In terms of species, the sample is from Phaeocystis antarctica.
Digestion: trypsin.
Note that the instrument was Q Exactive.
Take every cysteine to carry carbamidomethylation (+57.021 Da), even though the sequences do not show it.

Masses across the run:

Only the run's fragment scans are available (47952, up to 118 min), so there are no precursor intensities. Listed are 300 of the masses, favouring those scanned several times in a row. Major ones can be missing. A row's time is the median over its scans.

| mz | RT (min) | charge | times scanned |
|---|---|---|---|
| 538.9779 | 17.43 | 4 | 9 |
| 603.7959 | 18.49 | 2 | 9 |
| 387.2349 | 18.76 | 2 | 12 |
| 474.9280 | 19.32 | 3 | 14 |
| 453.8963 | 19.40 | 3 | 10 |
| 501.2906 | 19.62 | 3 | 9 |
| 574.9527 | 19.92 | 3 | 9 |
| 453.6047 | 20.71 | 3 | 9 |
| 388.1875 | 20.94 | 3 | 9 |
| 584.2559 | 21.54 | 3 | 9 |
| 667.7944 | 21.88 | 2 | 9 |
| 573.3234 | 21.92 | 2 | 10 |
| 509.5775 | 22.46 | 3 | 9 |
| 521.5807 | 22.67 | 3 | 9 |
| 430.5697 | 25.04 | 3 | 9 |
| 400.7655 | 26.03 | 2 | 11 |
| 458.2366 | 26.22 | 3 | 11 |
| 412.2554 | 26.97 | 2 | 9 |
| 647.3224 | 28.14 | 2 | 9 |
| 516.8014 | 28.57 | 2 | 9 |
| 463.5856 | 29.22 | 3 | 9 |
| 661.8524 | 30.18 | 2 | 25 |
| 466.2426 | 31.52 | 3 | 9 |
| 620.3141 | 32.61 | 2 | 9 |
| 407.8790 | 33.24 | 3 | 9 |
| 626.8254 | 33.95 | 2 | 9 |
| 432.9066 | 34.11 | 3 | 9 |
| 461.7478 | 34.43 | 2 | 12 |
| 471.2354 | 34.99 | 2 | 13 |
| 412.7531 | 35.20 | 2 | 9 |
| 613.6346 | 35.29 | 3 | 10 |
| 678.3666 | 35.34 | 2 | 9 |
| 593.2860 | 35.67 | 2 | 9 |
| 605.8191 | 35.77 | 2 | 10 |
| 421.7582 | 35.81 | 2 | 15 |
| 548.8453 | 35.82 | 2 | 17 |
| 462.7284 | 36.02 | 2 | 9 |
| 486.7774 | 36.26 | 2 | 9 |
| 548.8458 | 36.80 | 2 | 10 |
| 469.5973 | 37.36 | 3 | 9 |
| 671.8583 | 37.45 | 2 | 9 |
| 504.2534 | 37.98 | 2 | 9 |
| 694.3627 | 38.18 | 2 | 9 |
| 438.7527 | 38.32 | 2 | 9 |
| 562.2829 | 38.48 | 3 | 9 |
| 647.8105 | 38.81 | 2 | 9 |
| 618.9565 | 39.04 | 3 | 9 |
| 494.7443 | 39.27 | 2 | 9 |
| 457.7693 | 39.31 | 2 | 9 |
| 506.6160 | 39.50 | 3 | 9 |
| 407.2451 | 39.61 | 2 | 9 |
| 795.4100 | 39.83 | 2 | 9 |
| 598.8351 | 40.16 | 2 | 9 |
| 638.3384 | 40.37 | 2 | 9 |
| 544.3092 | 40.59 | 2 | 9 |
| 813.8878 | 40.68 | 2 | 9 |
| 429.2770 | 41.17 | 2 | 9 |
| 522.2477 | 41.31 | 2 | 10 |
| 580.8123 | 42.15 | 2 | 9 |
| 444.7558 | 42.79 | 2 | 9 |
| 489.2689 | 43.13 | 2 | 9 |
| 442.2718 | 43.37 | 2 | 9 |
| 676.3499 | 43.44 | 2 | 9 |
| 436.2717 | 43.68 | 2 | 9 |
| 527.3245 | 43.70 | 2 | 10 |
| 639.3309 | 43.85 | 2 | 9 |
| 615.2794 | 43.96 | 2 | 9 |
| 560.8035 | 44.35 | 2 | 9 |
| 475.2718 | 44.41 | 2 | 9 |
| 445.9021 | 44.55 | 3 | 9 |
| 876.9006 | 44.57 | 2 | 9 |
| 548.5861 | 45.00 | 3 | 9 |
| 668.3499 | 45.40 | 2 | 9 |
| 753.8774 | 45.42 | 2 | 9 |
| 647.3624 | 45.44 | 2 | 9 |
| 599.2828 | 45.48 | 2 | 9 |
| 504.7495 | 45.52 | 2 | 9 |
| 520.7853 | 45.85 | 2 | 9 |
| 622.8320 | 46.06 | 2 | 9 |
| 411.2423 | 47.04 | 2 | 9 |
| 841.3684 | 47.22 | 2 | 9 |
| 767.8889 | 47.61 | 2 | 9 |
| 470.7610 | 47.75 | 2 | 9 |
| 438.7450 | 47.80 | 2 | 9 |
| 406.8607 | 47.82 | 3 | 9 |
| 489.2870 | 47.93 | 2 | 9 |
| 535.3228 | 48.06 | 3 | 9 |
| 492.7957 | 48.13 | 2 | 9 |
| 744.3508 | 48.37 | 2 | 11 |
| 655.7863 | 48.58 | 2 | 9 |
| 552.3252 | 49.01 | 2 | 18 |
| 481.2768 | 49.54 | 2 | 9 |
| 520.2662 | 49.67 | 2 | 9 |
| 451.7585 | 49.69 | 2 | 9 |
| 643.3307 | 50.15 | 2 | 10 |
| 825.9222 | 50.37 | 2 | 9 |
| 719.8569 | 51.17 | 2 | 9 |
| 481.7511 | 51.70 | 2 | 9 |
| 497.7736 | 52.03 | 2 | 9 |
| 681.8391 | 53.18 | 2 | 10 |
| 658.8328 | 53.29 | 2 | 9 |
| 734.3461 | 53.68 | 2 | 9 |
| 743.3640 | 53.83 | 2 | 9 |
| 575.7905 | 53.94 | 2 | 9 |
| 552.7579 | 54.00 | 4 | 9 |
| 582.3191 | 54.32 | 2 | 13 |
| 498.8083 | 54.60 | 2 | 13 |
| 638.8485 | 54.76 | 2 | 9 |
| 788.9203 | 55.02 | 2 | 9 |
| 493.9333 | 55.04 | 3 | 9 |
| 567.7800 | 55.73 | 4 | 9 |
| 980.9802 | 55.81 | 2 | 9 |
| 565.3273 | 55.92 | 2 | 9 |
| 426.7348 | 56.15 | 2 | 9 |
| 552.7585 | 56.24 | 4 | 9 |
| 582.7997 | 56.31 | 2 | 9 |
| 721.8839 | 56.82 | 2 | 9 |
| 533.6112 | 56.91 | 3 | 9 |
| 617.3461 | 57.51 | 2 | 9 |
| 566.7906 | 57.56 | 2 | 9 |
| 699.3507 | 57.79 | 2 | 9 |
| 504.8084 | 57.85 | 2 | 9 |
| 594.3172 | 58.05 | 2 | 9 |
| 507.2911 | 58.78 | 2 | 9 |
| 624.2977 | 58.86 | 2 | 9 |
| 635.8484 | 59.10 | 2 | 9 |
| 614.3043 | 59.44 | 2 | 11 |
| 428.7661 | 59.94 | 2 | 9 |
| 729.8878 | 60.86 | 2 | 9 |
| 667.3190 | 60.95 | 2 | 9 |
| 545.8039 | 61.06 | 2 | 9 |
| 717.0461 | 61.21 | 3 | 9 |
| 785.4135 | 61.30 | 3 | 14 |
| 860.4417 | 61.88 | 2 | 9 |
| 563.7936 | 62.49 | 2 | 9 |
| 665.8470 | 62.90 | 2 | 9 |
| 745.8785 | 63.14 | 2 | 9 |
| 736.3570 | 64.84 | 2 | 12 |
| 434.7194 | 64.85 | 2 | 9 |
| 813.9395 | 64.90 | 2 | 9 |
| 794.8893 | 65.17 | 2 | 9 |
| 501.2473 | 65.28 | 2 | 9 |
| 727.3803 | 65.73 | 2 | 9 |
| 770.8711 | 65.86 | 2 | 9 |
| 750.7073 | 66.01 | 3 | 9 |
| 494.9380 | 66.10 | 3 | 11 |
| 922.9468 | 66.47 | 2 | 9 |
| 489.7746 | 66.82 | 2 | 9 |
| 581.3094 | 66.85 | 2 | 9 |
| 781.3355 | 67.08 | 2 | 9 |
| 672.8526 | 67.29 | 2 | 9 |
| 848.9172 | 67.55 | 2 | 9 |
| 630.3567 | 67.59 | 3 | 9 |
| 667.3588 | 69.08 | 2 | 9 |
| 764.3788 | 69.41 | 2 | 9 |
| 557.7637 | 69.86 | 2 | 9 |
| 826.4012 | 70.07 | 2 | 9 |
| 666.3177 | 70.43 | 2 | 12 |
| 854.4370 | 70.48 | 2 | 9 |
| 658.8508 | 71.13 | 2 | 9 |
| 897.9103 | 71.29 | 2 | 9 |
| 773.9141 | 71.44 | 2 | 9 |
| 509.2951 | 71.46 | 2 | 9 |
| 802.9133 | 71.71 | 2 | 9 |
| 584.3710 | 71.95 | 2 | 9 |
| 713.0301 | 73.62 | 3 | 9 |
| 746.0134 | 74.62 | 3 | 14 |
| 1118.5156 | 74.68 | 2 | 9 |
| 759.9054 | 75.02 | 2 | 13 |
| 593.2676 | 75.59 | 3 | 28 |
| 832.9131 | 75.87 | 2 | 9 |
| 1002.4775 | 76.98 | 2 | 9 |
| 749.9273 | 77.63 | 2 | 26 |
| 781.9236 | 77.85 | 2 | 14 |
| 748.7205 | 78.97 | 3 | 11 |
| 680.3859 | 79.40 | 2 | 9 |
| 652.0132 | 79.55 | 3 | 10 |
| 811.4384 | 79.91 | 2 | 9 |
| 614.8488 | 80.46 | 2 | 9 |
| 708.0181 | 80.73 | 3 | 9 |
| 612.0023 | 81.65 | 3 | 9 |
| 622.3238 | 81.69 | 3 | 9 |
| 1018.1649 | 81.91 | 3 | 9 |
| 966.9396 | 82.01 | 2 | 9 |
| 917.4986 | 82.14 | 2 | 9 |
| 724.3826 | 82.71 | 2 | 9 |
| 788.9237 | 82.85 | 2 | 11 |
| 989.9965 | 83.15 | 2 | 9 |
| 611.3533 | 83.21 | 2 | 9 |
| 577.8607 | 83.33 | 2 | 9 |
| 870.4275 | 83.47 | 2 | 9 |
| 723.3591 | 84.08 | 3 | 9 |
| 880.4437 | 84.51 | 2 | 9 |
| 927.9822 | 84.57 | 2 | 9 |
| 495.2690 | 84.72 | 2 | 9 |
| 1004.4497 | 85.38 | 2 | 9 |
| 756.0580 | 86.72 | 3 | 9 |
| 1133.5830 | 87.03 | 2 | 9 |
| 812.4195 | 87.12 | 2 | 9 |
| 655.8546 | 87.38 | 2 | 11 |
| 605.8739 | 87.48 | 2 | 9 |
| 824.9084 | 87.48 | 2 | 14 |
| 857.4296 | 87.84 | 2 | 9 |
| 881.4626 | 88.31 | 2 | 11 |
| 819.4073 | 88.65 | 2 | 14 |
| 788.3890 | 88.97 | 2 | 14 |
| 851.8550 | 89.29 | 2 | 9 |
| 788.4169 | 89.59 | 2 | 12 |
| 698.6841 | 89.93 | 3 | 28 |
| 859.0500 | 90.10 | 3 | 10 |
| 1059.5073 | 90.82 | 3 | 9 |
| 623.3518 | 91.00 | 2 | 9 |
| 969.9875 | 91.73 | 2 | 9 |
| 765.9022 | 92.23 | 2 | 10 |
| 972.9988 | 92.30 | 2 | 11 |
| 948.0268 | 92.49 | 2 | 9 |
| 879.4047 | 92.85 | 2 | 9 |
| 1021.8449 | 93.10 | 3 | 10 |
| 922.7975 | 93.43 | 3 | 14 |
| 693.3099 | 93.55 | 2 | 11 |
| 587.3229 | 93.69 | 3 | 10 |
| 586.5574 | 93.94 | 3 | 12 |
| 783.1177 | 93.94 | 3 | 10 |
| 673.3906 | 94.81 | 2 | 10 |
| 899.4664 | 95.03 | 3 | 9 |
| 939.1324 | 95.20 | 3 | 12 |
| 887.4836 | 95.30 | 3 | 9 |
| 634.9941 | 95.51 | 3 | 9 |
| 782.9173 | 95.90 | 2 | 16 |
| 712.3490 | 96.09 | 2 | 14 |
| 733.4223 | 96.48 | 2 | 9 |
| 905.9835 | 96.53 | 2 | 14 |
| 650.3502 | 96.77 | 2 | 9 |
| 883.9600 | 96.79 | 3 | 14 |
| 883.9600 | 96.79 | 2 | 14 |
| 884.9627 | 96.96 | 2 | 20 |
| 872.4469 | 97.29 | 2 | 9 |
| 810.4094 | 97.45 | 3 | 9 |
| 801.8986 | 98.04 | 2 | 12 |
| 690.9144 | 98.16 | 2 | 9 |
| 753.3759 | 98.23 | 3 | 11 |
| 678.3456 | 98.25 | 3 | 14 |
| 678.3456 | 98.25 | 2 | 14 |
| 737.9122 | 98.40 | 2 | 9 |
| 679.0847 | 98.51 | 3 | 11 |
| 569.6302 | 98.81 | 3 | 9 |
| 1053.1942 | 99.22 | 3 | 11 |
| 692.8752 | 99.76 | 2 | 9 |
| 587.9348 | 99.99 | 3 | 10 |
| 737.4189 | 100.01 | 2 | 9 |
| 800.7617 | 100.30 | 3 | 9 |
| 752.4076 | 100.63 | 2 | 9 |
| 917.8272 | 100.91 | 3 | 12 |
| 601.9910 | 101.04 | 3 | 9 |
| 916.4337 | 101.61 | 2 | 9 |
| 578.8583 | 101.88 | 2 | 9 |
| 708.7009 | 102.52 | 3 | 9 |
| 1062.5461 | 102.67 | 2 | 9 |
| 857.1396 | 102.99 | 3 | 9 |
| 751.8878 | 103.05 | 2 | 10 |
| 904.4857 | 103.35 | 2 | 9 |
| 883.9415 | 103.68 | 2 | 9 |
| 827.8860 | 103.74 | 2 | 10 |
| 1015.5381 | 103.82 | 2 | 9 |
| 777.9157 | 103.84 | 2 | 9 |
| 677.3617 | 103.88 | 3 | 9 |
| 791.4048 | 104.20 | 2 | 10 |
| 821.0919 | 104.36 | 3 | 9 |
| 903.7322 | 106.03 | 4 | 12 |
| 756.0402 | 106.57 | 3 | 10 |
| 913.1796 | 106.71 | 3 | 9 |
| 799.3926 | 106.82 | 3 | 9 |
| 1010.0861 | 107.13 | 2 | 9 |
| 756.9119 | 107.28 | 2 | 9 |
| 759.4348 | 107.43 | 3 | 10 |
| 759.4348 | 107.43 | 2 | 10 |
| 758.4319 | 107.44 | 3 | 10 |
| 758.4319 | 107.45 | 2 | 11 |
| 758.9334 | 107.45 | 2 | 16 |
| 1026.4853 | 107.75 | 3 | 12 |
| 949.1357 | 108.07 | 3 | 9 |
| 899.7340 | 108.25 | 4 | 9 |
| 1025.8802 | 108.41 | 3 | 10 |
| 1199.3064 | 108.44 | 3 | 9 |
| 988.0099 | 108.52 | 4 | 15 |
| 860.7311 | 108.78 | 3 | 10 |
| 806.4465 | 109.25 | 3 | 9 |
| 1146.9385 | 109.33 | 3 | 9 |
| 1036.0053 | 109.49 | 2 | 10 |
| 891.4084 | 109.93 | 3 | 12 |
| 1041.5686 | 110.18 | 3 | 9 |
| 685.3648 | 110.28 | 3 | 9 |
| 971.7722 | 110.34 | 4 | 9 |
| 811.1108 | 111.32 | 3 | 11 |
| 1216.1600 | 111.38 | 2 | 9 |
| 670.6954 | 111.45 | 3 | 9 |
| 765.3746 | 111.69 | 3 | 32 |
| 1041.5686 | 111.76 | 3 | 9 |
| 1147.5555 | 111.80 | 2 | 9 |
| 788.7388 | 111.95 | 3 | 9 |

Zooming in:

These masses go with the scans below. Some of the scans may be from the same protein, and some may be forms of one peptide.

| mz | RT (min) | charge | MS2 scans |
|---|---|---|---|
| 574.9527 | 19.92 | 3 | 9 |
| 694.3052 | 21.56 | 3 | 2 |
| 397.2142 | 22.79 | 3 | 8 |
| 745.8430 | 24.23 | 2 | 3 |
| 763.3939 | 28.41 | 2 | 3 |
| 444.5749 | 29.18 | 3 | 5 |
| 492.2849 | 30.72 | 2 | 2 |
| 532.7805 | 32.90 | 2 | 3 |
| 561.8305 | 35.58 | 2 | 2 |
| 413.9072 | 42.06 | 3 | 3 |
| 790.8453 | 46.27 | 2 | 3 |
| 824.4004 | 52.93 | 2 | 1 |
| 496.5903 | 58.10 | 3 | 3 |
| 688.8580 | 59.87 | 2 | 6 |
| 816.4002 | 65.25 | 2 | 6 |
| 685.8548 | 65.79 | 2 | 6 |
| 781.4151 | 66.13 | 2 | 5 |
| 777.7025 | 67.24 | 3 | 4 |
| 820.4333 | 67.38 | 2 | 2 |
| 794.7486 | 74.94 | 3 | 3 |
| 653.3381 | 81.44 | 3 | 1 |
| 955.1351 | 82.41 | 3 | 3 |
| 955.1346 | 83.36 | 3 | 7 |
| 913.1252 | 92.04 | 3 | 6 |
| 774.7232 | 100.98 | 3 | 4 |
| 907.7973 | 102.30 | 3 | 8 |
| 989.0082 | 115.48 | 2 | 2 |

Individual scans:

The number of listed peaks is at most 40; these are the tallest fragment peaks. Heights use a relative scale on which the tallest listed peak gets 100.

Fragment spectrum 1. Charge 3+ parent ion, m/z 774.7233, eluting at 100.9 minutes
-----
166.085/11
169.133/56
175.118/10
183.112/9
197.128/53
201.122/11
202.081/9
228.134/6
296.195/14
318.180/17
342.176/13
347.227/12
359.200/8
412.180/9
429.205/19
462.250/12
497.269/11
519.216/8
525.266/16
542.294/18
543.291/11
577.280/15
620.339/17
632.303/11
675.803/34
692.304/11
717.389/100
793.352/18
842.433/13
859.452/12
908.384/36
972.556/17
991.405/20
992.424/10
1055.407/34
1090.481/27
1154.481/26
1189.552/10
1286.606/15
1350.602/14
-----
Match: LSNNLIFGLPVVM[+15.9949]DTDDDSIK
Assignment confidence: near certain
Alternative assignments: none found
Protein: Sulfate adenylyltransferase (PANT1444_LOCUS11596, A0A7S0HQS1)
Assignments:
ion	m/z
int PV-CO	169.133
b2-H2O	183.112
int PV	197.128
b2	201.122
int SN	202.081
int NL	228.134
int PVV	296.195
int IFG	318.180
int NNL	342.176
y3	347.227
b4-NH3	412.180
b4	429.205
y4	462.250
b5-NH3	525.266
b5	542.294
y5	577.280
y12(2+)	675.803
y6	692.304
y7	793.352
b8-NH3	842.433
b8	859.452
y8	908.384
b9	972.556
y9	1055.407
y10-CH4SO	1090.481
y10	1154.481
y11-CH4SO	1189.552
y12-CH4SO	1286.606
y12	1350.602

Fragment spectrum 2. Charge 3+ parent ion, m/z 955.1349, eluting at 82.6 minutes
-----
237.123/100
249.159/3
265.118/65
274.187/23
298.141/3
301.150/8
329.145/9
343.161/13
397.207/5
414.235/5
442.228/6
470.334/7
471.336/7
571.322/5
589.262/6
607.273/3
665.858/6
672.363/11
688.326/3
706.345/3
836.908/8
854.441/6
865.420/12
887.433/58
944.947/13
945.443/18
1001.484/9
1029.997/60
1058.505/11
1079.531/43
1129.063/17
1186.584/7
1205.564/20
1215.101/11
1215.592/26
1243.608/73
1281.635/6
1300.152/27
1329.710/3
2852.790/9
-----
Match: TYIGGDVVGIDTPVRDFPCETPAEVR
Assignment confidence: near certain
Alternative assignments: none found
Protein: Sulfate adenylyltransferase (PANT1444_LOCUS11596, A0A7S0HQS1)
Assignments:
ion	m/z
a2	237.123
b2	265.118
y2	274.187
int PAE	298.141
int GGDV	329.145
int IGGD	343.161
int PAEV	397.207
y5	571.322
b6-H2O	589.262
b6	607.273
y6	672.363
b7-H2O	688.326
b7	706.345
y14(2+)	836.908
y15(2+)	887.433
y16(2+)	944.947
y16(2+)+i	945.443
y17(2+)	1001.484
y18(2+)	1029.997
y9	1058.505
y19(2+)	1079.531
y20(2+)	1129.063
y21(2+)	1186.584
y10	1205.564
y22(2+)	1215.101
y22(2+)+i	1215.592
y23(2+)	1243.608
y24(2+)	1300.152

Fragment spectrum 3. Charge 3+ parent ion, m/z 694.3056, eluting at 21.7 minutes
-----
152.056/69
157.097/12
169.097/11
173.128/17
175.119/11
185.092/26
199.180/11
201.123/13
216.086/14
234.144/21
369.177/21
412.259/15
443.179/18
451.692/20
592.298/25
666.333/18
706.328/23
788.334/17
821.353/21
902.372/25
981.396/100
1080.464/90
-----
Match: VTCQGNQNVVCDNTQESK
Assignment confidence: near certain
Alternative assignments: none found
Protein: Uncharacterized protein (PANT1444_LOCUS5146, A0A7S0E862)
Assignments:
ion	m/z
a2	173.128
b2	201.123
y2	234.144
y5	592.298
y6	706.328
b7	788.334
y7	821.353
b8	902.372
y8	981.396
y9	1080.464

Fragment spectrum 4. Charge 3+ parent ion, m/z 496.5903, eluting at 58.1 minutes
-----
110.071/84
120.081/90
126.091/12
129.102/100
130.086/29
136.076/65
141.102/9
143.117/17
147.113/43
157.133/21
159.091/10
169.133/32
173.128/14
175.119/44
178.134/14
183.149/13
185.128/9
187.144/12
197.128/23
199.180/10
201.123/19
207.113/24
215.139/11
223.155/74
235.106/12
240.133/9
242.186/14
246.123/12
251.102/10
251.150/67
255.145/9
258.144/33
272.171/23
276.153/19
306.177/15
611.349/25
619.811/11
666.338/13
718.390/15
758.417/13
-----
Match: HLPVEM[+15.9949]VFKDEK
Assignment confidence: very likely
Alternative assignments: none found
Protein: Large ribosomal subunit protein uL6 alpha-beta domain-containing protein (PANT1444_LOCUS13911, A0A7S0HTH0)
Assignments:
ion	m/z
Imm-H	110.071
Imm-F	120.081
y1-H2O	129.102
y1-NH3	130.086
y1	147.113
int PV-CO	169.133
int PV	197.128
a2	223.155
b2	251.150
y2-H2O	258.144
y2	276.153
y5	666.338
b7-CH4SO	758.417

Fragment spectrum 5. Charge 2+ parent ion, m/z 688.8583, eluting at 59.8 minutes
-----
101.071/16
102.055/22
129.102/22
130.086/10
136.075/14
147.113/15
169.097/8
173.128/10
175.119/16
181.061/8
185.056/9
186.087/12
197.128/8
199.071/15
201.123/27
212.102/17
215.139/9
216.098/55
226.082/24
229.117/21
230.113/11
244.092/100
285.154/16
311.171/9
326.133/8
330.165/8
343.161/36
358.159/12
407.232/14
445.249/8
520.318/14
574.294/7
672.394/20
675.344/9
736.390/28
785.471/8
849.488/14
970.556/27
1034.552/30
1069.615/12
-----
Match: NEVGQISELM[+15.9949]LK
Assignment confidence: near certain
Alternative assignments: none found
Protein: Clp protease ATP binding subunit (clpC, G9FI96)
Assignments:
ion	m/z
Imm-Q	101.071
Imm-E	102.055
y1-H2O	129.102
y1-NH3	130.086
y1	147.113
int IS-CO	173.128
int GQ	186.087
int IS	201.123
a2	216.098
b2-H2O	226.082
int EV	229.117
b2	244.092
int VGQ	285.154
b3-NH3	326.133
int ISE	330.165
b3	343.161
y3	407.232
y4	520.318
y6-CH4SO	672.394
y6	736.390
y7-CH4SO	785.471
y9-CH4SO	970.556
y9	1034.552

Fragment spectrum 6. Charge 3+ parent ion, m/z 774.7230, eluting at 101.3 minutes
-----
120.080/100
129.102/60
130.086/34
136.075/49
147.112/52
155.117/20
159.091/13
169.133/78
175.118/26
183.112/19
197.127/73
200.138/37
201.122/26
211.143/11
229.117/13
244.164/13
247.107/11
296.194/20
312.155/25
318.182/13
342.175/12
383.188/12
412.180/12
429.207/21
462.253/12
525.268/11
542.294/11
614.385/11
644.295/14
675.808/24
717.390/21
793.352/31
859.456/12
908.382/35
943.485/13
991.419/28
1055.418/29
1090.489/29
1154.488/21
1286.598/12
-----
The same precursor as scan 1 and at about the same time. The peaks in common include scan 1's b5, b8, y4, y7, y8, y9, y10 and y12(2+).
Match: LSNNLIFGLPVVM[+15.9949]DTDDDSIK
Assignment confidence: near certain
Alternative assignments: none found
Protein: Sulfate adenylyltransferase (PANT1444_LOCUS11596, A0A7S0HQS1)
Assignments:
ion	m/z
Imm-F	120.080
y1-H2O	129.102
y1-NH3	130.086
y1	147.112
int PV-CO	169.133
b2-H2O	183.112
int PV	197.127
b2	201.122
int LP	211.143
int PVV	296.194
int IFG	318.182
int NNL	342.175
b4-NH3	412.180
b4	429.207
y4	462.253
b5-NH3	525.268
b5	542.294
y12(2+)	675.808
y7	793.352
b8	859.456
y8	908.382
y9-CH4SO	991.419
y9	1055.418
y10-CH4SO	1090.489
y10	1154.488
y12-CH4SO	1286.598

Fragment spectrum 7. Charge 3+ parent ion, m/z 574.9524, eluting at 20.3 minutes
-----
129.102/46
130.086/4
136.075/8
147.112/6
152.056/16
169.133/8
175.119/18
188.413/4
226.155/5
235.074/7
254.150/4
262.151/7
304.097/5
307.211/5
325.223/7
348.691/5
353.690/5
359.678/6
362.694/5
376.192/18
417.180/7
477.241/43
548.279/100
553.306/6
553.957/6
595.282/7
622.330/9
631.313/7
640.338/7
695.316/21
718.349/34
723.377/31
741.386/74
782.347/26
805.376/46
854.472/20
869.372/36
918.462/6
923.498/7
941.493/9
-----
Match: YNGVEIELPPFEMGK
Assignment confidence: very likely
Alternative assignments: none found
Protein: Elongation factor 1-gamma (PANT1444_LOCUS3421, A0A7S0E794)
Assignments:
ion	m/z
y1-H2O	129.102
y1-NH3	130.086
Imm-Y	136.075
y1	147.112
b4-NH3	417.180
y13(2+)	723.377
b7	805.376
b8	918.462

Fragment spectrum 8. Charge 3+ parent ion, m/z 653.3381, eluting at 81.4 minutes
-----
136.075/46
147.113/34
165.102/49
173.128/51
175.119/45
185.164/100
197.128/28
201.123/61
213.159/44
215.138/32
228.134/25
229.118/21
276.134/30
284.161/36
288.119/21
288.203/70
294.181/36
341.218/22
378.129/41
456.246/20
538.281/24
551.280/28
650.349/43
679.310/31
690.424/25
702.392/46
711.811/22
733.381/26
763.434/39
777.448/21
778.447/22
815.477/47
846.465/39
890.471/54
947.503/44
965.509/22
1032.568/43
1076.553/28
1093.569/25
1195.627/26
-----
Match: FQSISEAYSVLSDKDLR
Assignment confidence: very likely
Alternative assignments: none found
Protein: Uncharacterized protein (PANT1444_LOCUS21585, A0A7S0NGF3)
Assignments:
ion	m/z
Imm-Y	136.075
y1	175.119
b2	276.134
int SEA	288.119
y2	288.203
y6	733.381
y7	846.465
y9	1032.568
y10	1195.627

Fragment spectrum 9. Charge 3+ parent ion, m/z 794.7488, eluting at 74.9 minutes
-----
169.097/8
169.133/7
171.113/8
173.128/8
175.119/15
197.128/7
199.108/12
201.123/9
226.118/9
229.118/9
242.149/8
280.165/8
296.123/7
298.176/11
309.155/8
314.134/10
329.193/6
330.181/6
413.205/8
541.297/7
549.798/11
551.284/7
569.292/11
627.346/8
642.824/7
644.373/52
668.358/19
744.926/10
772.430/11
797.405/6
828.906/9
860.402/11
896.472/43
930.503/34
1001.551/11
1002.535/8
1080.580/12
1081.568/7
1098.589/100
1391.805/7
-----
Match: VPTVDGVIDLQM[+15.9949]PAGTQPGTTLR
Assignment confidence: near certain
Alternative assignments: none found
Protein: Uncharacterized protein (PANT1444_LOCUS21585, A0A7S0NGF3)
Assignments:
ion	m/z
int PA	169.097
a2	169.133
int PT-CO	171.113
int TV-CO	173.128
y1	175.119
b2	197.128
int PT	199.108
int TV	201.123
int QP	226.118
int ID	229.118
int LQ	242.149
b3-H2O	280.165
b3	298.176
int PTVD	413.205
a6	541.297
y11(2+)	549.798
b6-H2O	551.284
b6	569.292
y6-NH3	627.346
y6	644.373
b7	668.358
y7	772.430
b9	896.472
y9	930.503
y11-H2O	1080.580
y11-NH3	1081.568
y11	1098.589

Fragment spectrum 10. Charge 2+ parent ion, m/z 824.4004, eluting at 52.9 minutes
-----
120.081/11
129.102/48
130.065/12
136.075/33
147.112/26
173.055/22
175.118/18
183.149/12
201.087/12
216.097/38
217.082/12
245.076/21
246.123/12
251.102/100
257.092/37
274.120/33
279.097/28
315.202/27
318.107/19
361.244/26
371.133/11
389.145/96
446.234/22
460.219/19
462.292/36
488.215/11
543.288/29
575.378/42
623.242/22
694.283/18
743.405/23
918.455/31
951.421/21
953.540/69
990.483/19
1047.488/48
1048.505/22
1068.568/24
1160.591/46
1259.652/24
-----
Match: AW[+15.9949]DVIETEELNGQK
Assignment confidence: likely
Alternative assignments: none found
Protein: Glycerol-3-phosphate dehydrogenase [NAD(+)] (PANT1444_LOCUS14174, A0A7S0EYM2), if the peptide is right
Assignments:
ion	m/z
y1-H2O	129.102
y1	147.112
a2	246.123
b2	274.120
b3-H2O	371.133
b3	389.145
y4	446.234
a4	460.219
b4	488.215
y8	918.455
y9	1047.488
y10	1160.591
y11	1259.652

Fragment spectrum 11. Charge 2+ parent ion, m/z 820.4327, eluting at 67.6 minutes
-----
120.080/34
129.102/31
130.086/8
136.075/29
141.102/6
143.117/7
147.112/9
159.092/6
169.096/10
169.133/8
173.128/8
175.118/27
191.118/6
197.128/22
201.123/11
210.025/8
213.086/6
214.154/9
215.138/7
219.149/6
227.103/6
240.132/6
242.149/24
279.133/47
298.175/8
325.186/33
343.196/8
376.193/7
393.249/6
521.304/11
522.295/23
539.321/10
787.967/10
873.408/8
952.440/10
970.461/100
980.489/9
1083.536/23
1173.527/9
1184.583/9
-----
Match: QLTITIPPGVEDSNR
Assignment confidence: near certain
Alternative assignments: none found
Protein: Uncharacterized protein (PANT1444_LOCUS21585, A0A7S0NGF3)
Assignments:
ion	m/z
y1	175.118
int LT-H2O	197.128
a2	214.154
int LT	215.138
b2	242.149
b3-H2O	325.186
b3	343.196
y3	376.193
b5-H2O	539.321
y8	873.408
y9-H2O	952.440
y9	970.461
y10	1083.536
y11	1184.583

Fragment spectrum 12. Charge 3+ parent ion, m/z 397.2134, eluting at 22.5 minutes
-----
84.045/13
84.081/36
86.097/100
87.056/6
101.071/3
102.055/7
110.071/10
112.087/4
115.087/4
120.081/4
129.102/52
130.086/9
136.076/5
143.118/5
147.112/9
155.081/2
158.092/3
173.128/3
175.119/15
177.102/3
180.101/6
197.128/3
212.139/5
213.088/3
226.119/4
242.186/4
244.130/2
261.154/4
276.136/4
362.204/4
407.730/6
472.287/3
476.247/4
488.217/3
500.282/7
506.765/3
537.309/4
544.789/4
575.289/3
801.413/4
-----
Match: IKM[+15.9949]PDLNTNK
Assignment confidence: near certain
Alternative assignments: none found
Protein: 50S ribosomal protein L11, chloroplastic (PANT1444_LOCUS13919, A0A7S0EY00)
Assignments:
ion	m/z
Imm-K-NH3	84.081
Imm-L/I	86.097
Imm-N	87.056
y1-H2O	129.102
y1-NH3	130.086
y1	147.112
b2	242.186
y2-NH3	244.130
y2	261.154
y3	362.204
y4	476.247
int KM[+15.9949]PD	488.217
y7	801.413

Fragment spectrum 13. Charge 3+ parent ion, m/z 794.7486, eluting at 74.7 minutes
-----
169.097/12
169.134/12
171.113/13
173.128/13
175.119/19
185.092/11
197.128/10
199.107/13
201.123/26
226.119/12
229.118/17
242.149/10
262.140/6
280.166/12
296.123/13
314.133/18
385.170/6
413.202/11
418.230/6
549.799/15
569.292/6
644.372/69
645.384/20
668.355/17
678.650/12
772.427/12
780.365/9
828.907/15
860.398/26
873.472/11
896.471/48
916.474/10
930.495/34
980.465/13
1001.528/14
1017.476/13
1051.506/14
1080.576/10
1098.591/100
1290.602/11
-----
Same precursor as scan 9 and at about the same time. The peaks in common include that scan's b7, b9, y1, y6, y7, y9, y11 and y11(2+).
Match: VPTVDGVIDLQM[+15.9949]PAGTQPGTTLR
Assignment confidence: near certain
Alternative assignments: none found
Protein: Uncharacterized protein (PANT1444_LOCUS21585, A0A7S0NGF3)
Assignments:
ion	m/z
int PA	169.097
a2	169.134
int PT-CO	171.113
int TV-CO	173.128
y1	175.119
b2	197.128
int PT	199.107
int TV	201.123
int QP	226.119
int ID	229.118
int LQ	242.149
b3-H2O	280.166
int PTVD	413.202
y11(2+)	549.799
b6	569.292
y6	644.372
b7	668.355
y7	772.427
y8	873.472
b9	896.471
y9	930.495
y10	1001.528
y11-H2O	1080.576
y11	1098.591

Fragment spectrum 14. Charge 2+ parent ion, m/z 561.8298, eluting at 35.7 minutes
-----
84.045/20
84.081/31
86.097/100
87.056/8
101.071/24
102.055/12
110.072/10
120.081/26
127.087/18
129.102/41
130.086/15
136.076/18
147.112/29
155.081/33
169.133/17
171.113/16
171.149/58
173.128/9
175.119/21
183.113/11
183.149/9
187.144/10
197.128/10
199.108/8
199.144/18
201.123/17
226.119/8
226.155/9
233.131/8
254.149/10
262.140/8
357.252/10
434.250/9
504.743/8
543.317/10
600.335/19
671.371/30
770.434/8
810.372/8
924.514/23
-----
Match: VVGPVAGPAIDK
Assignment confidence: near certain
Alternative assignments: none found
Protein: H(+)-exporting diphosphatase (PANT1444_LOCUS512, A0A7S0H5I9)
Assignments:
ion	m/z
Imm-K-NH3	84.081
Imm-L/I	86.097
int GP-CO	127.087
y1-H2O	129.102
y1-NH3	130.086
y1	147.112
int GP	155.081
int PV-CO	169.133
int VA	171.113
a2	171.149
int PV	197.128
b2	199.144
int AGP	226.119
int VGP	254.149
y2	262.140
y9(2+)	434.250
y5	543.317
y6	600.335
y7	671.371
y8	770.434
y10	924.514

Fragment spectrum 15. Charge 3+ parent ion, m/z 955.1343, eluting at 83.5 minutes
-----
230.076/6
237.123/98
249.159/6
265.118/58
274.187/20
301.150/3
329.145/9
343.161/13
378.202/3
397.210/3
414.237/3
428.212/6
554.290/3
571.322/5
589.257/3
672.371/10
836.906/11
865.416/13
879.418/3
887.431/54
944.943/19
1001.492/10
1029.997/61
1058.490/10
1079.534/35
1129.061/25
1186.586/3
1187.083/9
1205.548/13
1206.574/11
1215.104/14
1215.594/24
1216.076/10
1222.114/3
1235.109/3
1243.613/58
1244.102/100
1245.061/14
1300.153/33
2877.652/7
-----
The same precursor as scan 2. The peaks in common include scan 2's y17(2+), y18(2+), y19(2+), y20(2+), y21(2+), y22(2+), y23(2+) and y24(2+).
Match: TYIGGDVVGIDTPVRDFPCETPAEVR
Assignment confidence: near certain
Alternative assignments: none found
Protein: Sulfate adenylyltransferase (PANT1444_LOCUS11596, A0A7S0HQS1)
Assignments:
ion	m/z
int GGD	230.076
a2	237.123
b2	265.118
y2	274.187
int GGDV	329.145
int IGGD	343.161
b3	378.202
int PAEV	397.210
y5-NH3	554.290
y5	571.322
b6-H2O	589.257
y6	672.371
y14(2+)	836.906
y15(2+)	887.431
y16(2+)	944.943
y17(2+)	1001.492
y18(2+)	1029.997
y9	1058.490
y19(2+)	1079.534
y20(2+)	1129.061
y21(2+)	1186.586
y21(2+)+i	1187.083
y10	1205.548
y22-NH3(2+)	1206.574
y22(2+)	1215.104
y22(2+)+i	1215.594
y23-NH3(2+)	1235.109
y23(2+)	1243.613
y24(2+)	1300.153

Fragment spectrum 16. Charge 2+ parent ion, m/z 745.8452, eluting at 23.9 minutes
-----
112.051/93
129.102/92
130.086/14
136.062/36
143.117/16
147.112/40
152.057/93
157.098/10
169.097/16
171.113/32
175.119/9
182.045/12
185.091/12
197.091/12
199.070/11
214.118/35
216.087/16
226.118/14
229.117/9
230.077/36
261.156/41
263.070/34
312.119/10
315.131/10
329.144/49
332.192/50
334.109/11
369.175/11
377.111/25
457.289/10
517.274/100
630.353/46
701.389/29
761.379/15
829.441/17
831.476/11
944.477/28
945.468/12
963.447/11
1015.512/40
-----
Match: VNDM[+15.9949]ADQALGQANK
Assignment confidence: very likely
Alternative assignments: none found
Protein: Phospholipid scramblase (PANT1444_LOCUS12900, A0A7S0ETC3)
Assignments:
ion	m/z
y1-H2O	129.102
y1-NH3	130.086
int LG-CO	143.117
y1	147.112
int LG	171.113
b2-NH3	197.091
b2	214.118
int ND	230.077
y2	261.156
int DM[+15.9949]	263.070
b3-NH3	312.119
int ADQ	315.131
b3	329.144
y3	332.192
int NDM[+15.9949]	377.111
y5	517.274
y6	630.353
y7	701.389
y8	829.441
y9	944.477
y10	1015.512

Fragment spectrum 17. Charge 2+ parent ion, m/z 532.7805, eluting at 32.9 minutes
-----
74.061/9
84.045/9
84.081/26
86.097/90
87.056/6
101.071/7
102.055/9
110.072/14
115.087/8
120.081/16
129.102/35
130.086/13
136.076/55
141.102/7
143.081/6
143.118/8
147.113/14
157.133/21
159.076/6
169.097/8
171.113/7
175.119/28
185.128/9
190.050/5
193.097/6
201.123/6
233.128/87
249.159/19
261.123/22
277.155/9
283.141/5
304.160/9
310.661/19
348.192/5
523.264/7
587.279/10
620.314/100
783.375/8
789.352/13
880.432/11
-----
Match: LAPYPANYR
Assignment confidence: near certain
Alternative assignments: none found
Protein: Uncharacterized protein (PANT1444_LOCUS2100, A0A7S0E2K0)
Assignments:
ion	m/z
Imm-L/I	86.097
Imm-N	87.056
Imm-Y	136.076
int AP-CO	141.102
a2	157.133
int AP	169.097
y1	175.119
b2	185.128
int PY-CO	233.128
int PY	261.123
int PAN	283.141
y5(2+)	310.661
y4	523.264
y5	620.314
y6	783.375
y7	880.432

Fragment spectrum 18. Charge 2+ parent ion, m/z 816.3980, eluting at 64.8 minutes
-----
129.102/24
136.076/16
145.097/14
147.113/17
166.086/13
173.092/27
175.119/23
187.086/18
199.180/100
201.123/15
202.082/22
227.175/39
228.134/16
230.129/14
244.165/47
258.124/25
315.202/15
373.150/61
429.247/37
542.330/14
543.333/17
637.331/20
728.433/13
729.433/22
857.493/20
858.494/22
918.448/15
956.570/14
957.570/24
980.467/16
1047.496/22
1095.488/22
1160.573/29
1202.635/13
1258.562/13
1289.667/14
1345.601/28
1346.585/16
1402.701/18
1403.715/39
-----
Match: AWDVIETEELNGQK
Assignment confidence: very likely
Alternative assignments: none found
Protein: Glycerol-3-phosphate dehydrogenase [NAD(+)] (PANT1444_LOCUS14174, A0A7S0EYM2)
Assignments:
ion	m/z
y1-H2O	129.102
y1	147.113
a2	230.129
b2	258.124
b3	373.150
y8	918.448
y9	1047.496
y10	1160.573
Probably co-isolated: TAISYDEVDYAIDR/2 at m/z 815.88, with b2 173.092, y1 175.119, y5 637.331, y8 980.467, y9 1095.488, y10 1258.562

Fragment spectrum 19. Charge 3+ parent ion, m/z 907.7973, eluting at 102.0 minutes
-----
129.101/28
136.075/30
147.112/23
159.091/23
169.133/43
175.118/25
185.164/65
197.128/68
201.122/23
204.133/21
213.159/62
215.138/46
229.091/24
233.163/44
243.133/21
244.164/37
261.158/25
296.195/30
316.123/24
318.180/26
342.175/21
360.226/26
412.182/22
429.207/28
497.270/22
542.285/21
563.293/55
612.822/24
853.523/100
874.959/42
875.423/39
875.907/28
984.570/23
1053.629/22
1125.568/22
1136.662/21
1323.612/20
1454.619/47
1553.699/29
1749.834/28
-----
Compared with scan 1, this peptide measures about 399.22 Da heavier. The peaks in common include scan 1's b2, b4 and b5. Shifted by that mass, divided by the ion's charge: that scan's y9 to 1454.619 (y13 here), y10 to 1553.699 (y14 here), y12 to 1749.834 (y16 here), y12(2+) to 875.423 (y16(2+) here).
Match: LSNNLIFGLPVVMDTDDDSIKEGTK
Assignment confidence: very likely
Alternative assignments: none found
Protein: Sulfate adenylyltransferase (PANT1444_LOCUS11596, A0A7S0HQS1)
Assignments:
ion	m/z
y1-H2O	129.101
y1	147.112
b2	201.122
int PVV	296.195
int SNN	316.123
int IFG	318.180
int NNL	342.175
b4-NH3	412.182
b4	429.207
b5	542.285
y16(2+)	875.423
y12	1323.612
y13	1454.619
y14	1553.699
y16	1749.834

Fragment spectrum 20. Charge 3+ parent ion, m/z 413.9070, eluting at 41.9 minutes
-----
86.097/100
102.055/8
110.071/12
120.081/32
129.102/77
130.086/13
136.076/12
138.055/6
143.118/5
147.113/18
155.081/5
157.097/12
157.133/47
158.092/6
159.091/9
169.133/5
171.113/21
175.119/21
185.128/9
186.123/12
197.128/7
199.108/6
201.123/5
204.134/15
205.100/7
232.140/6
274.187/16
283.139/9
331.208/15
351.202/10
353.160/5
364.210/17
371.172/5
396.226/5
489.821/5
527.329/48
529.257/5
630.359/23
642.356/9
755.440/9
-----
Match: ALDGKLDPVVGR
Assignment confidence: near certain
Alternative assignments: none found
Protein: Clp protease ATP binding subunit (clpC, G9FI96)
Assignments:
ion	m/z
Imm-L/I	86.097
int VG-CO	129.102
int VG	157.097
a2	157.133
y1-NH3	158.092
int PV-CO	169.133
y1	175.119
b2	185.128
int GK	186.123
int PV	197.128
y2	232.140
y3	331.208
y5	527.329
y6	642.356
y7	755.440

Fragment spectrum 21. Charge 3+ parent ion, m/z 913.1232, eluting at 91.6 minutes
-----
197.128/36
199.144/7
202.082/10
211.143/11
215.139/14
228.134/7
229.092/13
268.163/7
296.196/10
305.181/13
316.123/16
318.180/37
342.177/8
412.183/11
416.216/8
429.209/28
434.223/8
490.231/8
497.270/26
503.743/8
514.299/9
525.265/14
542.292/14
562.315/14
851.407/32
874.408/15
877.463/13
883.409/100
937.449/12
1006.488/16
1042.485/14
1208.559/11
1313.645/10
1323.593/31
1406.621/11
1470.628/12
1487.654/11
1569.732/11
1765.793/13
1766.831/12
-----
Relative to scan 19, this peptide measures about 15.98 Da heavier. Shared peaks include scan 19's b4, b5 and y12. Shifted by that mass, divided by the ion's charge: that scan's y13 to 1470.628, y16 to 1765.793, y16(2+) to 883.409.
Match: LSNNLIFGLPVVM[+15.9949]DTDDDSIKEGTK
Assignment confidence: very likely
Alternative assignments: none found
Protein: Sulfate adenylyltransferase (PANT1444_LOCUS11596, A0A7S0HQS1)
Assignments:
ion	m/z
int PV	197.128
int VV	199.144
int SN	202.082
int LP	211.143
int NL	228.134
int NN	229.092
int GLP	268.163
int PVV	296.196
y3	305.181
int SNN	316.123
int IFG	318.180
int NNL	342.177
b4-NH3	412.183
y4-H2O	416.216
b4	429.209
y4	434.223
a5	514.299
b5-NH3	525.265
b5	542.292
y5	562.315
y16-CH4SO(2+)	851.407
y16-H2O(2+)	874.408
y8	877.463
y16(2+)	883.409
y11	1208.559
y12	1323.593
y13-CH4SO	1406.621
y13	1470.628
y16	1765.793

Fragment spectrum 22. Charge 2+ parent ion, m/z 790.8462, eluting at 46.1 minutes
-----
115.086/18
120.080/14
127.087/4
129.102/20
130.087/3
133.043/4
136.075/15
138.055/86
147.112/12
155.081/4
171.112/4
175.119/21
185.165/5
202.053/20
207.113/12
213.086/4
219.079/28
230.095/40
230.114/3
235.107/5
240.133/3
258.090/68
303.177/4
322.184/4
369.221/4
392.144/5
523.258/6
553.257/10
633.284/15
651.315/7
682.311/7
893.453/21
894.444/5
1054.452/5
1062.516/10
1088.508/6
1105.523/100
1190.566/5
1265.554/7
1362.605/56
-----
Match: AM[+15.9949]PCPDELQGFGSR
Assignment confidence: near certain
Alternative assignments: none found
Protein: Uncharacterized protein (PANT1444_LOCUS2100, A0A7S0E2K0)
Assignments:
ion	m/z
Imm-F	120.080
Imm-C(cam)	133.043
b2-CH4SO	155.081
y1	175.119
int PD	213.086
b2	219.079
int PC-CO	230.095
int PC	258.090
y5	523.258
y10(2+)	553.257
y11(2+)	633.284
y6	651.315
y8	893.453
y10-NH3	1088.508
y10	1105.523
y11	1265.554
y12	1362.605

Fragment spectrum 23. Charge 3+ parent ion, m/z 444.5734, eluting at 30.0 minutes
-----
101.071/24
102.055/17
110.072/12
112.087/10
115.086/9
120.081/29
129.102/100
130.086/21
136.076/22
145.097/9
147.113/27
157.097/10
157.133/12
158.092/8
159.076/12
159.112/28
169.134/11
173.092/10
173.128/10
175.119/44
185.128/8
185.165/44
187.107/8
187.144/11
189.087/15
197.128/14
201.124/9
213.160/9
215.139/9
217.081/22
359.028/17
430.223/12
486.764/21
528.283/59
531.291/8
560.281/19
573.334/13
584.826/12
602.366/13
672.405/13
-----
Match: VIM[+15.9949]LAQEEARR
Assignment confidence: near certain
Alternative assignments: none found
Protein: Clp protease ATP binding subunit (clpC, G9FI96)
Assignments:
ion	m/z
Imm-Q	101.071
Imm-E	102.055
Imm-R-NH3	112.087
y1-NH3	158.092
y1	175.119
a2	185.165
b2	213.160
y7(2+)	430.223
y8(2+)	486.764
y9-CH4SO(2+)	528.283
y9(2+)	560.281

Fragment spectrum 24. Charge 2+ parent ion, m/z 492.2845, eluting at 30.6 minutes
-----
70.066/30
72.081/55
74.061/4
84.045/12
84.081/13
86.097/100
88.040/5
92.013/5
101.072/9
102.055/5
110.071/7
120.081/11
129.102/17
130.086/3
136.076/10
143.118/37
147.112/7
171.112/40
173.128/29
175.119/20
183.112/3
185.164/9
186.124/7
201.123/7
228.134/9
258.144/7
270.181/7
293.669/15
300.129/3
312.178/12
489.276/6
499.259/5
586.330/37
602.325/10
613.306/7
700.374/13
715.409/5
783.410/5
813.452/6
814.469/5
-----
Match: AVINPGSVAR
Assignment confidence: very likely
Alternative assignments: none found
Protein: Uncharacterized protein (PANT1444_LOCUS5146, A0A7S0E862)
Assignments:
ion	m/z
Imm-P	70.066
Imm-V	72.081
Imm-L/I	86.097
a2	143.118
b2	171.112
y1	175.119
int IN	228.134
int SVA	258.144
y6(2+)	293.669
y5	489.276
y6	586.330
y7	700.374
y8	813.452

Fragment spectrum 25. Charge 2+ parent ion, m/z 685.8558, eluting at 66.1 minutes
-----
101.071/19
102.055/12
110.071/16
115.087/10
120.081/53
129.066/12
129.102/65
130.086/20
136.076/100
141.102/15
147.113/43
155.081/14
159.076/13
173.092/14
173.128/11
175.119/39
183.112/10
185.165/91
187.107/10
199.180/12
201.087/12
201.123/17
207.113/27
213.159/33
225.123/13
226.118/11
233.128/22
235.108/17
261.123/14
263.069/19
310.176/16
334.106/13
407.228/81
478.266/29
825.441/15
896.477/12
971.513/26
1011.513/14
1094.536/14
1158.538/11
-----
Match: LVM[+15.9949]DASFLAPYK
Assignment confidence: near certain
Alternative assignments: none found
Protein: Elongation factor 1-gamma (PANT1444_LOCUS3421, A0A7S0E794)
Assignments:
ion	m/z
Imm-F	120.081
y1-H2O	129.102
y1-NH3	130.086
Imm-Y	136.076
y1	147.113
int AS	159.076
a2	185.165
int SF-CO	207.113
b2	213.159
int PY-CO	233.128
int SF	235.108
int PY	261.123
int M[+15.9949]D	263.069
y2	310.176
int M[+15.9949]DA	334.106
y3	407.228
y4	478.266
y9	1011.513
y10	1158.538

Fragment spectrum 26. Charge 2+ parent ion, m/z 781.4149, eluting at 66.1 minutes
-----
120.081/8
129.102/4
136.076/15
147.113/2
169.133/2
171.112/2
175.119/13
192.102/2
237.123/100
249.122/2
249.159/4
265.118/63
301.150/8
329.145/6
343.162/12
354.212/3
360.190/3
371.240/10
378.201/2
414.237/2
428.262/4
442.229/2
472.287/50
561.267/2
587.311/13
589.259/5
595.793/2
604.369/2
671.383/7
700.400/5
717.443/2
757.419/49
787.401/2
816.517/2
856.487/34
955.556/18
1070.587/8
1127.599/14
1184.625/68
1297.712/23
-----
Match: TYIGGDVVGIDTPVR
Assignment confidence: near certain
Alternative assignments: none found
Protein: Sulfate adenylyltransferase (PANT1444_LOCUS11596, A0A7S0HQS1)
Assignments:
ion	m/z
Imm-Y	136.076
int IG	171.112
y1	175.119
a2	237.123
b2	265.118
int GGDV	329.145
int IGGD	343.162
y3-NH3	354.212
b3-H2O	360.190
y3	371.240
b3	378.201
y4	472.287
y5	587.311
b6-H2O	589.259
y6	700.400
y7	757.419
b8-H2O	787.401
y8	856.487
y9	955.556
y10	1070.587
y11	1127.599
y12	1184.625
y13	1297.712

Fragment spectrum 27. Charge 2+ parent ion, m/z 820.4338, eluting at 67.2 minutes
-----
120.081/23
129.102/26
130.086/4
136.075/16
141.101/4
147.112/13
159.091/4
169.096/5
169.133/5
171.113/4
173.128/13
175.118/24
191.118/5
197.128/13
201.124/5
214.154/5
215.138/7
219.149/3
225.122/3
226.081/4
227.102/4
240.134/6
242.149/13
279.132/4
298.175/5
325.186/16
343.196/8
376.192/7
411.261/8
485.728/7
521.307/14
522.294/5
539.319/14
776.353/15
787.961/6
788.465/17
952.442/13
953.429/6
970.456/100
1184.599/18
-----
The same precursor as scan 11 and at about the same time. Recurring here: that scan's b2, b3, y1, y3 and y9.
Match: QLTITIPPGVEDSNR
Assignment confidence: near certain
Alternative assignments: none found
Protein: Uncharacterized protein (PANT1444_LOCUS21585, A0A7S0NGF3)
Assignments:
ion	m/z
y1	175.118
int LT-H2O	197.128
a2	214.154
int LT	215.138
b2-NH3	225.122
b2	242.149
b3-H2O	325.186
b3	343.196
y3	376.192
y9(2+)	485.728
b5-H2O	539.319
y7	776.353
y9-H2O	952.442
y9-NH3	953.429
y9	970.456

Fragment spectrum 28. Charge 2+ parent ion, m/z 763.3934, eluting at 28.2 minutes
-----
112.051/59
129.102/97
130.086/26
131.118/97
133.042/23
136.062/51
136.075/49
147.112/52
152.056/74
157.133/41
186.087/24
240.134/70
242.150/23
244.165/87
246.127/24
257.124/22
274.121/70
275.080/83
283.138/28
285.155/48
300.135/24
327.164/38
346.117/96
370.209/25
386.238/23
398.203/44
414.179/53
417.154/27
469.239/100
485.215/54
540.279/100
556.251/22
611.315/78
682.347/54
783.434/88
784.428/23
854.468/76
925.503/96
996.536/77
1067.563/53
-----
Match: LCGGAAAAAP[+15.9949]AAAAAAPK
Assignment confidence: likely
Alternative assignments: none found
Protein: Elongation factor 1-gamma (PANT1444_LOCUS3421, A0A7S0E794), if the peptide is right
Assignments:
ion	m/z
y1-H2O	129.102
y1-NH3	130.086
Imm-C(cam)	133.042
y1	147.112
int GGA	186.087
int AAP	240.134
y2	244.165
a2	246.127
int GGAA	257.124
b2	274.121
int CGG	275.080
int AAAA	285.155
int AAAP[+15.9949]	327.164
int CGGA	346.117
y4	386.238
int P[+15.9949]AAAA	398.203
int P[+15.9949]AAAAA	469.239
y9	783.434
y10	854.468
y11	925.503
y12	996.536
y13	1067.563

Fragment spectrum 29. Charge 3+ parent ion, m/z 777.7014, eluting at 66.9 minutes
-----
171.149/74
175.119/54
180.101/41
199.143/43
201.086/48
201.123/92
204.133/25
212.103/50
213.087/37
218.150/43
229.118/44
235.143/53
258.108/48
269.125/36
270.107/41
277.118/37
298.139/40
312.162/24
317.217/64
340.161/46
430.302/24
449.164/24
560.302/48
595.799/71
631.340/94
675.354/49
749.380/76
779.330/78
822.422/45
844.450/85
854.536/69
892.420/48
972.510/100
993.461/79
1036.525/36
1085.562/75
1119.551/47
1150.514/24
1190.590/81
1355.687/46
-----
Match: GPNAPDVDM[+15.9949]SVLM[+15.9949]GANVANEVAK
Assignment confidence: very likely
Alternative assignments: none found
Protein: Glycerol-3-phosphate dehydrogenase [NAD(+)] (PANT1444_LOCUS14174, A0A7S0EYM2)
Assignments:
ion	m/z
y2-NH3	201.123
y2	218.150
b3	269.125
y3	317.217
b4	340.161
y5	560.302
y6	631.340
y8	844.450
y10	972.510
y11	1119.551

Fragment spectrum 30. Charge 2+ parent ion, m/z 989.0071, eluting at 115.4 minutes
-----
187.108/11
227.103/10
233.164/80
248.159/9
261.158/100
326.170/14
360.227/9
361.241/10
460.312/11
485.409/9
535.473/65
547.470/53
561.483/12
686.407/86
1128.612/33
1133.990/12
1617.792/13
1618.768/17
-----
Match: IFVSADTDAELEPEVLTK
Assignment confidence: very likely
Alternative assignments: none found
Protein: Clp protease ATP binding subunit (clpC, G9FI96)
Assignments:
ion	m/z
int VS	187.108
int EP	227.103
a2	233.164
y2	248.159
b2	261.158
int PEV	326.170
b3	360.227
y3	361.241
y4	460.312
y6	686.407
y10	1128.612
y15	1617.792

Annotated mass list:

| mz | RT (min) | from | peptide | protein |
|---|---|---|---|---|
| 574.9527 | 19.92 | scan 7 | YNGVEIELPPFEMGK | Elongation factor 1-gamma (A0A7S0E794) |
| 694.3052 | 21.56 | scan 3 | VTCQGNQNVVCDNTQESK | Uncharacterized protein (A0A7S0E862) |
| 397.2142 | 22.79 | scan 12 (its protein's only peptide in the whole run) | IKM[+15.9949]PDLNTNK | 50S ribosomal protein L11, chloroplastic (A0A7S0EY00) (rests on one peptide) |
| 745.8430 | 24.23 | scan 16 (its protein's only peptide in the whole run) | VNDM[+15.9949]ADQALGQANK | Phospholipid scramblase (A0A7S0ETC3) (rests on one peptide) |
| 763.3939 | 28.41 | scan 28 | LCGGAAAAAP[+15.9949]AAAAAAPK (uncertain) | Elongation factor 1-gamma (A0A7S0E794), if the peptide is right |
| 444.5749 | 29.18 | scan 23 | VIM[+15.9949]LAQEEARR | clpC |
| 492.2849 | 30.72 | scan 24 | AVINPGSVAR | Uncharacterized protein (A0A7S0E862) |
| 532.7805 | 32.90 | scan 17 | LAPYPANYR | Uncharacterized protein (A0A7S0E2K0) |
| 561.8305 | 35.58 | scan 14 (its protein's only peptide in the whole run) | VVGPVAGPAIDK | H(+)-exporting diphosphatase (A0A7S0H5I9) (rests on one peptide) |
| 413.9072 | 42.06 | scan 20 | ALDGKLDPVVGR | clpC |
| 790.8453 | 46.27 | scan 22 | AM[+15.9949]PCPDELQGFGSR | Uncharacterized protein (A0A7S0E2K0) |
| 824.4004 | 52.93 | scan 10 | AW[+15.9949]DVIETEELNGQK (uncertain) | Glycerol-3-phosphate dehydrogenase [NAD(+)] (A0A7S0EYM2), if the peptide is right |
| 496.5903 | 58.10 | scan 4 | HLPVEM[+15.9949]VFKDEK | Large ribosomal subunit protein uL6 alpha-beta domain-containing protein (A0A7S0HTH0) |
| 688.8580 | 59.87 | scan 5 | NEVGQISELM[+15.9949]LK | clpC |
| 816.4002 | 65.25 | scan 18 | AWDVIETEELNGQK | Glycerol-3-phosphate dehydrogenase [NAD(+)] (A0A7S0EYM2) |
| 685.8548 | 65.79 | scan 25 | LVM[+15.9949]DASFLAPYK | Elongation factor 1-gamma (A0A7S0E794) |
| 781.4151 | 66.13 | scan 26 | TYIGGDVVGIDTPVR | Sulfate adenylyltransferase (A0A7S0HQS1) |
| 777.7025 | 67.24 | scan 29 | GPNAPDVDM[+15.9949]SVLM[+15.9949]GANVANEVAK | Glycerol-3-phosphate dehydrogenase [NAD(+)] (A0A7S0EYM2) |
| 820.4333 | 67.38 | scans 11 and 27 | QLTITIPPGVEDSNR | Uncharacterized protein (A0A7S0NGF3) |
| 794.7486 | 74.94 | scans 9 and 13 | VPTVDGVIDLQM[+15.9949]PAGTQPGTTLR | Uncharacterized protein (A0A7S0NGF3) |
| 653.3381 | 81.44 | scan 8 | FQSISEAYSVLSDKDLR | Uncharacterized protein (A0A7S0NGF3) |
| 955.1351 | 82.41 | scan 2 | TYIGGDVVGIDTPVRDFPCETPAEVR | Sulfate adenylyltransferase (A0A7S0HQS1) |
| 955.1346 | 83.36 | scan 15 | TYIGGDVVGIDTPVRDFPCETPAEVR | Sulfate adenylyltransferase (A0A7S0HQS1) |
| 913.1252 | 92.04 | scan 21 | LSNNLIFGLPVVM[+15.9949]DTDDDSIKEGTK | Sulfate adenylyltransferase (A0A7S0HQS1) |
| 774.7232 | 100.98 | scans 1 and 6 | LSNNLIFGLPVVM[+15.9949]DTDDDSIK | Sulfate adenylyltransferase (A0A7S0HQS1) |
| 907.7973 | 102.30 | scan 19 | LSNNLIFGLPVVMDTDDDSIKEGTK | Sulfate adenylyltransferase (A0A7S0HQS1) |
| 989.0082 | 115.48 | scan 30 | IFVSADTDAELEPEVLTK | clpC |

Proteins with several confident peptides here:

- Scans 1, 2, 6, 15, 19, 21 and 26: 4 peptides of Sulfate adenylyltransferase (PANT1444_LOCUS11596, A0A7S0HQS1). These scans cover residues 102-126 and 177-202 of its 230 residues.
- Scans 3 and 24: 2 peptides of Uncharacterized protein (PANT1444_LOCUS5146, A0A7S0E862). These scans cover residues 148-157 and 281-298 of its 340 residues.
- Scans 5, 20, 23 and 30: 4 peptides of Clp protease ATP binding subunit (clpC, G9FI96). These scans cover residues 12-22, 173-184, 726-737 and 813-830 of its 830 residues.
- Scans 7 and 25: 2 peptides of Elongation factor 1-gamma (PANT1444_LOCUS3421, A0A7S0E794). These scans cover residues 21-35 and 170-181 of its 296 residues. Scan 28 may belong here too.
- Scans 8, 9, 11, 13 and 27: 3 peptides of Uncharacterized protein (PANT1444_LOCUS21585, A0A7S0NGF3). These scans cover residues 92-108, 262-276 and 333-355 of its 401 residues.
- Scans 17 and 22: 2 peptides of Uncharacterized protein (PANT1444_LOCUS2100, A0A7S0E2K0). These scans cover residues 294-316 of its 725 residues.
- Scans 18 and 29: 2 peptides of Glycerol-3-phosphate dehydrogenase [NAD(+)] (PANT1444_LOCUS14174, A0A7S0EYM2). These scans cover residues 169-191 and 320-333 of its 380 residues. Scan 10 may belong here too.